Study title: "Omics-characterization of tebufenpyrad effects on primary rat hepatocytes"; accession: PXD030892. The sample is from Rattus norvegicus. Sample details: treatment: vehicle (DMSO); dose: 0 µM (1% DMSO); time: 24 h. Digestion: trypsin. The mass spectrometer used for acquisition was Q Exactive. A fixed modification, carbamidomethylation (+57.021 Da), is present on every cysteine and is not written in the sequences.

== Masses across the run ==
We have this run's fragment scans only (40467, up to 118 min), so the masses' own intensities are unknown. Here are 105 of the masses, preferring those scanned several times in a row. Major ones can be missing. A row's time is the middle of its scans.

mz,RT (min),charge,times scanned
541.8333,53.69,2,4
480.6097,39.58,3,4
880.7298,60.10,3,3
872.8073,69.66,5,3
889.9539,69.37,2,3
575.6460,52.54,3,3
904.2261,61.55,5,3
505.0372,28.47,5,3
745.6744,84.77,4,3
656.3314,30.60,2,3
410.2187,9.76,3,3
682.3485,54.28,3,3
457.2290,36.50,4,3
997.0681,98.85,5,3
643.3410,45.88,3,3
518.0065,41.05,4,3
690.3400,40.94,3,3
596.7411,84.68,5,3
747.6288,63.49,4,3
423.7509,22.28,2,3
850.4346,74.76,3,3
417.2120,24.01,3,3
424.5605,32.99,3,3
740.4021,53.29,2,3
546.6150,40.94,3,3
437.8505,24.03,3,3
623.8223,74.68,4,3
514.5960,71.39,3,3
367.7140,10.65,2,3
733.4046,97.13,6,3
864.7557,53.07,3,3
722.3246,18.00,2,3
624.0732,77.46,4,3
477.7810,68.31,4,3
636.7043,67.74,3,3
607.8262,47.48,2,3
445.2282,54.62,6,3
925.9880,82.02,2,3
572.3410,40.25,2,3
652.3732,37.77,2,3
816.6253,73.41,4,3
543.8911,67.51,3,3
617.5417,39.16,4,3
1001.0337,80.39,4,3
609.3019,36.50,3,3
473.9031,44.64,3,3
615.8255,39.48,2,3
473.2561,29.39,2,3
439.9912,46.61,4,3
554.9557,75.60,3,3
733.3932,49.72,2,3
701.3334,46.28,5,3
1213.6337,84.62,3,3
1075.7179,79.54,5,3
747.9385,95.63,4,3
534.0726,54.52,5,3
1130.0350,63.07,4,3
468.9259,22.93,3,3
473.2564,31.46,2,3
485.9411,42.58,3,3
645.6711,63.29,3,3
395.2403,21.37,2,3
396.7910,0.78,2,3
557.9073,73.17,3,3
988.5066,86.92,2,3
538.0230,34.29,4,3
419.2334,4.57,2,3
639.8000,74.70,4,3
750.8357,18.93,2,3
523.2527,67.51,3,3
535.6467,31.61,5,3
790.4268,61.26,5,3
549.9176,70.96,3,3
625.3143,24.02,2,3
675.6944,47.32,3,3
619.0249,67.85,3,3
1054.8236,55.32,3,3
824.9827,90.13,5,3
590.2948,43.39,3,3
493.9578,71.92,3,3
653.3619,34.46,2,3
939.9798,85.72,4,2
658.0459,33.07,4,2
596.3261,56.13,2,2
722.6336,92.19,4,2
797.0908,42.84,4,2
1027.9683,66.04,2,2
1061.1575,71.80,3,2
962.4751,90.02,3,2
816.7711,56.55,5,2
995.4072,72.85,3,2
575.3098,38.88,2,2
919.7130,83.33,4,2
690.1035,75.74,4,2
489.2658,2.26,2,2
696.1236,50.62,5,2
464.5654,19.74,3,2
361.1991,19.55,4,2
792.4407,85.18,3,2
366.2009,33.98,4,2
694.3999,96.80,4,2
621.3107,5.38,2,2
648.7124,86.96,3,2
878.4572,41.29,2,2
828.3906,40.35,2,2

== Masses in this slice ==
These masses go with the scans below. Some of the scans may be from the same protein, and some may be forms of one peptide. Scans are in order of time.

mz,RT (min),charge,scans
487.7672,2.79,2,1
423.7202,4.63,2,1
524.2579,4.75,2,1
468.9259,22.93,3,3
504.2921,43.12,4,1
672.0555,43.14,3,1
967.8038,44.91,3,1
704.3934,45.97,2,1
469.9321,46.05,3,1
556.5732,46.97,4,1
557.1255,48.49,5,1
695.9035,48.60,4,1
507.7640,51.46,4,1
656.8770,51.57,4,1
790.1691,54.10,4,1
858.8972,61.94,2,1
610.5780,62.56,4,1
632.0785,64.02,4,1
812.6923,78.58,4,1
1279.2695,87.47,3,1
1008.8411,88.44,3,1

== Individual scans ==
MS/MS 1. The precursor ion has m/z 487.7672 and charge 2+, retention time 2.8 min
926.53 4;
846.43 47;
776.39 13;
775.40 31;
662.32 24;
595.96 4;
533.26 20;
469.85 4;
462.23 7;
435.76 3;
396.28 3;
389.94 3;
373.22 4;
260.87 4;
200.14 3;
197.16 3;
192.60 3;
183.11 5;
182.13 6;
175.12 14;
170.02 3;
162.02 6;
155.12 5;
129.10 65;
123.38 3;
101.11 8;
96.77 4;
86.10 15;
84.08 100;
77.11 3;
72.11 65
Peaks accounted for:
y1 +R	175.12
y4 +ASE	462.23
y5 +A	533.26
y6 +E	662.32
y7 +L	775.40
y8 +A	846.43
b2 +KA	200.14
b2-H2O	182.13
b2-NH3	183.11
a1	101.11
immonium K-NH3	84.08
immonium L/I	86.10
Best match: KALEAASER
P(correct): 99%
Protein: Beta-ureidopropionase (Upb1, Q03248)

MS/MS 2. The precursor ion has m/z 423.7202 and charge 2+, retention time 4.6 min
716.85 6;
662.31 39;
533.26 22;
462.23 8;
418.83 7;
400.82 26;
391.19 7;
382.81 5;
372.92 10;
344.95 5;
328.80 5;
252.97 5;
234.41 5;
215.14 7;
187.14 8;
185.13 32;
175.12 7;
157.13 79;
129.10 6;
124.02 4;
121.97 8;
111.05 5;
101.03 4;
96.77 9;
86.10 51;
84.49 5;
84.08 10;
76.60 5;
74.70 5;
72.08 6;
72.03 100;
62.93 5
Compared with scan 1, the neutral mass is about 128.09 Da lighter. Shared peaks include that scan's y1, y4, y5 and y6.
Peaks accounted for:
y1 +R	175.12
y3 +SE	391.19
y4 +A	462.23
y5 +A	533.26
y6 +E	662.31
b2 +AL	185.13
a2	157.13
immonium L/I	86.10
Best match: ALEAASER
P(correct): 99%
Protein: Beta-ureidopropionase (Upb1, Q03248)

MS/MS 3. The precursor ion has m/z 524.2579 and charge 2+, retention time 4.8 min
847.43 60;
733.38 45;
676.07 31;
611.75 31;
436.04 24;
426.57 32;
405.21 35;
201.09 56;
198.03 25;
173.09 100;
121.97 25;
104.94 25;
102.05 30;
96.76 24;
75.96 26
Peaks accounted for:
y3 +TER	405.21
y6 +SQL	733.38
y7 +N	847.43
b2 +AE	201.09
a2	173.09
immonium E	102.05
Best match: AENSQLTER
P(correct): 90%
Protein: Ribosome-binding protein 1 (Rrbp1, F1M853)

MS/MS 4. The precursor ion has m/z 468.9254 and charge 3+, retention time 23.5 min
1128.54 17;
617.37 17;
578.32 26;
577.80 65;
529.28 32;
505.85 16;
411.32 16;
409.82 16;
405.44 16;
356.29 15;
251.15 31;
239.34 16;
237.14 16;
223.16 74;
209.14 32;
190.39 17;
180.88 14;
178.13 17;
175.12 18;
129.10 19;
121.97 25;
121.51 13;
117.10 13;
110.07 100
Peaks accounted for:
y1 +R	175.12
y5	617.37
y9^2	529.28
y10^2 +P	577.80
b2 +HL	251.15
a2	223.16
immonium H	110.07
Best match: HLPPDDLSQVKR
P(correct): 90%
Protein: Beta-ureidopropionase (Upb1, Q03248)

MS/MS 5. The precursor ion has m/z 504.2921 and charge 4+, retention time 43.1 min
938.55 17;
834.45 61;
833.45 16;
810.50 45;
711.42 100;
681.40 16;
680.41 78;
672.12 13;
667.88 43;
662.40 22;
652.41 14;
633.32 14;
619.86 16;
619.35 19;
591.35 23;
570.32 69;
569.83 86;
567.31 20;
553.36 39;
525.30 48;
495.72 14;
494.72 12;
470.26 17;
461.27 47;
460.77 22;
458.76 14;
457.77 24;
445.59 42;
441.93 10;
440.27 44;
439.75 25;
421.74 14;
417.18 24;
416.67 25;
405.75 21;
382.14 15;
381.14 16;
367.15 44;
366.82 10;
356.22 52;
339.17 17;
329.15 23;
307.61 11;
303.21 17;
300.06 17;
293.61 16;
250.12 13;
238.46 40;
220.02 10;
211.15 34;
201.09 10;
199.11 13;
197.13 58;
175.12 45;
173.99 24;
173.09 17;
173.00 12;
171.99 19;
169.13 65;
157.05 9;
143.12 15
Peaks accounted for:
y1 +R	175.12
y2 +K	303.21
y3 +H	440.27
y4 +L	553.36
y6 +SA	711.42
y6^2	356.22
y7 +V	810.50
y7^2	405.75
y8 +Q	938.55
y10^2 +AE	569.83
y11^2 +V	619.35
y12^2 +P	667.88
y12^3	445.59
b2 +IP	211.15
b7	680.41
y8-H2O^2	460.77
y8-NH3^2	461.27
y9-H2O^2	525.30
b6-H2O	591.35
b7-H2O	662.40
PV-CO internal	169.13
AE-CO internal	173.09
PV internal	197.13
PT internal	199.11
AE internal	201.09
PLPTSA internal	567.31
Best match: IPLPTSAPVAEQVSALHKR
P(correct): 99%
Protein: Beta-ureidopropionase (Upb1, Q03248)

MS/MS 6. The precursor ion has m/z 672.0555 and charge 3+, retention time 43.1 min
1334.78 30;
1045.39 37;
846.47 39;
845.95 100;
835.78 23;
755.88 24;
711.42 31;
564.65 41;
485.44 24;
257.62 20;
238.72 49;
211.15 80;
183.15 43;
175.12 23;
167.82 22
Same neutral mass as scan 5, at another charge and at about the same time. Shared peaks include scan 5's b2, y1 and y6.
Peaks accounted for:
y1 +R	175.12
y6	711.42
y12	1334.78
y16^2	845.95
b2 +IP	211.15
a2	183.15
Best match: IPLPTSAPVAEQVSALHKR
P(correct): 90%
Protein: Beta-ureidopropionase (Upb1, Q03248)

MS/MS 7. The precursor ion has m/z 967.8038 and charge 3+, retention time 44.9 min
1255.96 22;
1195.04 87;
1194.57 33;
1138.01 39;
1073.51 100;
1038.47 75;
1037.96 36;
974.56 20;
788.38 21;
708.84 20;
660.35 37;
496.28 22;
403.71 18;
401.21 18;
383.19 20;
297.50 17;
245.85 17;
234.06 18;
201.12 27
Peaks accounted for:
y5	660.35
y14^2	788.38
y20^2	1073.51
y21^2 +E	1138.01
y22^2 +L	1194.57
b2 +SI	201.12
b4 +EA	401.21
b4-H2O	383.19
b5-H2O	496.28
Best match: SIEALLEAGQAQDSQASRAEADQQQTR
P(correct): 90%
Protein: Ribosome-binding protein 1 (Rrbp1, F1M853)

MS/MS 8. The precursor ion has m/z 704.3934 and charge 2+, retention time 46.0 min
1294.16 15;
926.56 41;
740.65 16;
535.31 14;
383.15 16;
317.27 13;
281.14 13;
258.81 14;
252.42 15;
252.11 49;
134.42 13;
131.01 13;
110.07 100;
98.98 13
Peaks accounted for:
y8	926.56
b2 +HN	252.11
b3 +M	383.15
immonium H	110.07
Best match: HNMVVISPILER
P(correct): 90%
Protein: Beta-ureidopropionase (Upb1, Q03248)

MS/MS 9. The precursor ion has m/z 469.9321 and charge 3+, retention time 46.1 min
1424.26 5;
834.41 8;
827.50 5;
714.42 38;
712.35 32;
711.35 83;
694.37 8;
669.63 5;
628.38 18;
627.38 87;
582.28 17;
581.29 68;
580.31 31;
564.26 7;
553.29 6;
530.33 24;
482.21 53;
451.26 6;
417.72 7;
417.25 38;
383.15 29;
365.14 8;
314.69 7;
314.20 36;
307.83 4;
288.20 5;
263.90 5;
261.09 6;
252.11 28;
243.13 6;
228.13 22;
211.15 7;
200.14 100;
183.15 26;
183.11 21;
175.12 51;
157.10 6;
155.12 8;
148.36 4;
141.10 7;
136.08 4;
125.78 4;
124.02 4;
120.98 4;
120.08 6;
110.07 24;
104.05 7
Peaks accounted for:
y1 +R	175.12
y3 +LE	417.25
y4 +I	530.33
y5 +P	627.38
y5^2	314.20
y6 +S	714.42
y7 +I	827.50
b2 +HN	252.11
b3 +M	383.15
b4 +V	482.21
b5 +V	581.29
b6 +I	694.37
b3-H2O	365.14
b5-NH3	564.26
PI-CO internal	183.15
PI internal	211.15
LE internal	243.13
immonium M	104.05
immonium H	110.07
Best match: HNMVVISPILER
P(correct): 99%
Protein: Beta-ureidopropionase (Upb1, Q03248)

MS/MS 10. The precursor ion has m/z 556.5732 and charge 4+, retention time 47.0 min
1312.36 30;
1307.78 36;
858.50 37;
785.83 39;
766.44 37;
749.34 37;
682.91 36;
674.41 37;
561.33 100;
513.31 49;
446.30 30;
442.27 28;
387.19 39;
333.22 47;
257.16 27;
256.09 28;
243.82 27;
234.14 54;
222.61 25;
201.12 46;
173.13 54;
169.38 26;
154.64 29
Peaks accounted for:
y2 +SK	234.14
y3 +V	333.22
y4 +I	446.30
y5 +D	561.33
y6 +L	674.41
y8 +PS	858.50
b4	387.19
b13^2	682.91
b3-H2O	256.09
b15-NH3^2	766.44
SL-CO internal	173.13
SL internal	201.12
Best match: GSELLKKPPVSVEPSLDIVSK via the M+1 peak
P(correct): 90%
Protein: Ribosome-binding protein 1 (Rrbp1, F1M853)

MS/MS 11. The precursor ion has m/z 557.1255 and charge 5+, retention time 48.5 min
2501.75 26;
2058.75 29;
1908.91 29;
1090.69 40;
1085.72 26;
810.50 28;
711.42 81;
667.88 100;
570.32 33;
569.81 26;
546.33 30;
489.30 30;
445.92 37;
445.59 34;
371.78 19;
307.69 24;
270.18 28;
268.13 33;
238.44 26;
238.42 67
Peaks accounted for:
y6	711.42
y7 +V	810.50
y10^2 +AEQ	569.81
y12^2 +PV	667.88
y12^3	445.59
b3 +VGL	270.18
b9^2	489.30
b10 +L	1090.69
y12^3 iso1	445.92
y10^2 iso1	570.32
Best match: VGLVQNRIPLPTSAPVAEQVSALHKR via the M+1 peak
P(correct): 90%
Protein: Beta-ureidopropionase (Upb1, Q03248)

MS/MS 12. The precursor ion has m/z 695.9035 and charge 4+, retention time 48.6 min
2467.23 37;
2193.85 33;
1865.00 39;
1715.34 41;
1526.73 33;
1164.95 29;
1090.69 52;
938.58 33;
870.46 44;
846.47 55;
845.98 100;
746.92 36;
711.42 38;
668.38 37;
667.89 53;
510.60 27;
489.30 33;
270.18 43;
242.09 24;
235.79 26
Peaks accounted for:
y6	711.42
y8 +QV	938.58
y12^2	667.89
y14^2 +SA	746.92
y16^2 +PT	845.98
b3 +VGL	270.18
b9^2	489.30
b10 +L	1090.69
Best match: VGLVQNRIPLPTSAPVAEQVSALHKR
P(correct): 60%
Protein: Beta-ureidopropionase (Upb1, Q03248), if the peptide is right

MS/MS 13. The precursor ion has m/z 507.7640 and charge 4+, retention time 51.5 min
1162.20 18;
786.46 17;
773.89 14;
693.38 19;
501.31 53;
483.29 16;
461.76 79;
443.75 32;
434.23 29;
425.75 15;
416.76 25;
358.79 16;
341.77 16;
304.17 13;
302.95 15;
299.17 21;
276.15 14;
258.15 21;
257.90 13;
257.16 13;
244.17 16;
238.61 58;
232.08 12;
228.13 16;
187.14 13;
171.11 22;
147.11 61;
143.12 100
Peaks accounted for:
y1 +K	147.11
y2 +E	276.15
y4 +PK	501.31
y6 +WV	786.46
b2 +AV	171.11
b3 +Q	299.17
b5 +AL	483.29
y2-H2O	258.15
a2	143.12
VQ internal	228.13
CA internal	232.08
Best match: AVQALCAVYEHWVPKEK
P(correct): 90%
Protein: UDP-glucose 6-dehydrogenase (Ugdh, O70199)

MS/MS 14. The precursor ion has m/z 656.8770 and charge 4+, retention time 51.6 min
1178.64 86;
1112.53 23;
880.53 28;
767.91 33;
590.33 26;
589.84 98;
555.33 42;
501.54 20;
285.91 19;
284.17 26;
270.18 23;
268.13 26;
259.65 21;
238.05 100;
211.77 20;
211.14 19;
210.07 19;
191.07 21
Peaks accounted for:
y2 +HK	284.17
y5 +SAL	555.33
y11	1178.64
y15^2	767.91
b3 +VGL	270.18
b8	880.53
Best match: VGLVQNRIPLPTSAPVAEQVSALHK
P(correct): 90%
Protein: Beta-ureidopropionase (Upb1, Q03248)

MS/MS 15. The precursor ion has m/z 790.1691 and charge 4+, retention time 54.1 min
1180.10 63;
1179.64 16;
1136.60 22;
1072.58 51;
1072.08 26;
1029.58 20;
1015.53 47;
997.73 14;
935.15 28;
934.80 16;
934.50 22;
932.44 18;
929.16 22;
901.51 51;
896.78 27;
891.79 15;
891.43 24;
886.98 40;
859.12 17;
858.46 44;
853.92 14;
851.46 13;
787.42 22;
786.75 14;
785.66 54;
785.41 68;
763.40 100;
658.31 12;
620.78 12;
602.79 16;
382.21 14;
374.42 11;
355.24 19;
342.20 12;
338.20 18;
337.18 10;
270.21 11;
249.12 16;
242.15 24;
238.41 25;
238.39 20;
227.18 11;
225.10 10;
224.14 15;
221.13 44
Peaks accounted for:
y8	901.51
y9 +Q	1029.58
y14^2	787.42
y15^2 +K	851.46
y16^2 +A	886.98
y19^2 +LEE	1072.58
y20^2 +Q	1136.60
y21^2 +S	1180.10
y25^3	934.80
b2 +QL	242.15
b3 +L	355.24
y6-NH3^2	342.20
b2-H2O	224.14
b3-NH3	338.20
precursor-H2O^4	785.41
precursor-NH3^4	785.66
LL internal	227.18
Best match: QLLLDSQSQLEEAKSEAQ[Deamidated]KQSNELALVR via the M+1 peak
P(correct): 55%
Alternative assignments: QLLLDSQSQLEEAKSEAQKQSNELALVR via the M+2 peak - 25%
Protein: Ribosome-binding protein 1 (Rrbp1, F1M853), if the peptide is right

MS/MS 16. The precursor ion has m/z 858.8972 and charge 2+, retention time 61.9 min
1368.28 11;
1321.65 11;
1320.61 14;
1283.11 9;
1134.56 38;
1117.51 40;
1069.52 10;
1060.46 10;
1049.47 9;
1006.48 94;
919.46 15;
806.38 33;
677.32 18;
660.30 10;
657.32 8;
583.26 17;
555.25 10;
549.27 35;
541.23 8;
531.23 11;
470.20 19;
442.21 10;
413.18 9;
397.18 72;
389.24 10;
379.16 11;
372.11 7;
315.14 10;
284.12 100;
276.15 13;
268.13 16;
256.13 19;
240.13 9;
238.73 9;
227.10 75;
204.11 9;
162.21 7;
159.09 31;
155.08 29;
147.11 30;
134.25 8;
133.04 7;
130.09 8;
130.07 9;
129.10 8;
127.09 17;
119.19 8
Peaks accounted for:
y1 +K	147.11
y2 +E	276.15
y3 +L	389.24
y4 +C	549.27
y5 +Q	677.32
y6 +E	806.38
y7 +L	919.46
y8 +S	1006.48
y9 +Q	1134.56
y10 +W	1320.61
b3 +[Acetyl]-AGP	268.13
b4 +E	397.18
b5 +W	583.26
y1-H2O	129.10
y1-NH3	130.09
y5-NH3	660.30
y9-NH3	1117.51
b4-H2O	379.16
a3	240.13
a5	555.25
GP-CO internal	127.09
GP internal	155.08
PE internal	227.10
GPE internal	284.12
WQ internal	315.14
GPEW internal	470.20
EWQS internal	531.23
immonium C(cam)	133.04
immonium W	159.09
Best match: [Acetyl]-AGPEWQSLEQCLEK
P(correct): 99%
Protein: Beta-ureidopropionase (Upb1, Q03248)

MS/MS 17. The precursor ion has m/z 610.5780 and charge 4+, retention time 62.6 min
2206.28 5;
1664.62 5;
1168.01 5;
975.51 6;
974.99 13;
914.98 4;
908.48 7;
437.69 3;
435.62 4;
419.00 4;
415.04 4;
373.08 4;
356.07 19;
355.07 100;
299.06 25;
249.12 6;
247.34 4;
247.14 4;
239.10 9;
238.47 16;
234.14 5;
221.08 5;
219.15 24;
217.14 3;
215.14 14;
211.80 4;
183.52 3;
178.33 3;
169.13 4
Peaks accounted for:
y2 +SK	234.14
y8	908.48
y17^2	974.99
b2 +VF	247.14
a2	219.15
Best match: VFELMTSLHTKLEGFQTQISK via the M+2 peak
P(correct): 60%
Protein: Proteasome activator complex subunit 1 (Psme1, Q63797), if the peptide is right

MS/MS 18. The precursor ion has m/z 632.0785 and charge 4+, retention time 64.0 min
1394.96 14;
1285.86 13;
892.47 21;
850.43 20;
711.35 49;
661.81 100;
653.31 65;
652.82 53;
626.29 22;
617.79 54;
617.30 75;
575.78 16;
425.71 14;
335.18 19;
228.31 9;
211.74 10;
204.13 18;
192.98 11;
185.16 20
Peaks accounted for:
y2 +GK	204.13
y3 +M	335.18
y9	892.47
b8	850.43
b8^2	425.71
b10^2 +WN	575.78
b11^2 +T	626.29
b12^2 +A	661.81
b13^2 +V	711.35
b11-H2O^2	617.30
b11-NH3^2	617.79
b12-H2O^2	652.82
b12-NH3^2	653.31
Best match: DRDHGGVLWNTAVVISNSGLVMGK
P(correct): 90%
Protein: Beta-ureidopropionase (Upb1, Q03248)

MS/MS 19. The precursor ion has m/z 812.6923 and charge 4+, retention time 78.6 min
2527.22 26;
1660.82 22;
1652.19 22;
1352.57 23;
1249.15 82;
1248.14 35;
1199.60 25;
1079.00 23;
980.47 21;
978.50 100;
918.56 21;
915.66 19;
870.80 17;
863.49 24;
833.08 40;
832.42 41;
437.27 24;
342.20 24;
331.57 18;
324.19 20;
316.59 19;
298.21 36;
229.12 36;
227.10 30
Peaks accounted for:
y16^2	978.50
y20^2	1199.60
y21^2 +P	1248.14
y21^3	832.42
b2 +EV	229.12
b3 +L	342.20
b3-H2O	324.19
b4-H2O	437.27
PE internal	227.10
LLA internal	298.21
Best match: EVLLALLPELSIPAHQNYADWLQEVKEK via the M+1 peak
P(correct): 60%
Protein: Ribosome-binding protein 1 (Rrbp1, F1M853), if the peptide is right

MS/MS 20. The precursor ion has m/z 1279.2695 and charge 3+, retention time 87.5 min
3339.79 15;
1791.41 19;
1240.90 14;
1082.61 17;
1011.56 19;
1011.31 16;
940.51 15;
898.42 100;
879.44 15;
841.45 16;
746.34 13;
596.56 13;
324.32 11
Peaks accounted for:
y7	898.42
b7	841.45
b8 +V	940.51
b9 +A	1011.56
Best match: RIEEIAEVAAMCGVNIICFQEAWNMPFAFCTR via the M+2 peak
P(correct): 55%
Protein: Beta-ureidopropionase (Upb1, Q03248), if the peptide is right

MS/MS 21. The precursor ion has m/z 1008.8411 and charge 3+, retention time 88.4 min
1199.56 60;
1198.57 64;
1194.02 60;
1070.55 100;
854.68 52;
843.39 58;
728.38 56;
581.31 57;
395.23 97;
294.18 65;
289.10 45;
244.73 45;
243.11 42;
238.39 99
Peaks accounted for:
y2 +FK	294.18
y3 +T	395.23
y4 +W	581.31
y5 +F	728.38
y6 +D	843.39
y8 +IN	1070.55
y9 +Q	1198.57
b2 +NQ	243.11
CQ internal	289.10
Best match: NQDGLLVTELNLNLCQQINDFWTFK via the M+1 peak
P(correct): 85%
Protein: Beta-ureidopropionase (Upb1, Q03248)

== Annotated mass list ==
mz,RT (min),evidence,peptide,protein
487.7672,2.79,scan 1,KALEAASER,Upb1
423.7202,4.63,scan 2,ALEAASER,Upb1
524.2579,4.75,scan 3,AENSQLTER,Rrbp1
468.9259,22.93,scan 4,HLPPDDLSQVKR,Upb1
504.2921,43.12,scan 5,IPLPTSAPVAEQVSALHKR,Upb1
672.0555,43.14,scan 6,IPLPTSAPVAEQVSALHKR,Upb1
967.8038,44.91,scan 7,SIEALLEAGQAQDSQASRAEADQQQTR,Rrbp1
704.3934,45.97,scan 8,HNMVVISPILER,Upb1
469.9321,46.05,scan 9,HNMVVISPILER,Upb1
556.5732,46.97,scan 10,GSELLKKPPVSVEPSLDIVSK via the M+1 peak,Rrbp1
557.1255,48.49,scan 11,VGLVQNRIPLPTSAPVAEQVSALHKR via the M+1 peak,Upb1
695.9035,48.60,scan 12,VGLVQNRIPLPTSAPVAEQVSALHKR (uncertain),"Upb1, if the peptide is right"
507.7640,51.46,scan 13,AVQALCAVYEHWVPKEK,Ugdh
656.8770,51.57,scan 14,VGLVQNRIPLPTSAPVAEQVSALHK,Upb1
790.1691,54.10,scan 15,QLLLDSQSQLEEAKSEAQ[Deamidated]KQSNELALVR via the M+1 peak (uncertain),"Rrbp1, if the peptide is right"
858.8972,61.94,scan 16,[Acetyl]-AGPEWQSLEQCLEK,Upb1
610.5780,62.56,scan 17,VFELMTSLHTKLEGFQTQISK via the M+2 peak (uncertain),"Psme1, if the peptide is right"
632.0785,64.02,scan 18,DRDHGGVLWNTAVVISNSGLVMGK,Upb1
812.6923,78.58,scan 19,EVLLALLPELSIPAHQNYADWLQEVKEK via the M+1 peak (uncertain),"Rrbp1, if the peptide is right"
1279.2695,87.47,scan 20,RIEEIAEVAAMCGVNIICFQEAWNMPFAFCTR via the M+2 peak (uncertain),"Upb1, if the peptide is right"
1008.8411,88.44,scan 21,NQDGLLVTELNLNLCQQINDFWTFK via the M+1 peak,Upb1

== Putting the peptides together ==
- Scans 1, 2, 4, 5, 6, 8, 9, 11, 14, 16, 18 and 21: 10 peptides of Beta-ureidopropionase (Upb1, Q03248). These scans cover residues 2-27, 42-50, 74-99, 158-193 and 333-357 of its 393 residues. Scans 12 and 20 may belong here too.
- Scans 3, 7 and 10: 3 peptides of Ribosome-binding protein 1 (Rrbp1, F1M853). These scans cover residues 998-1006, 1009-1035 and 1140-1160 of its 1453 residues. Scans 15 and 19 may belong here too.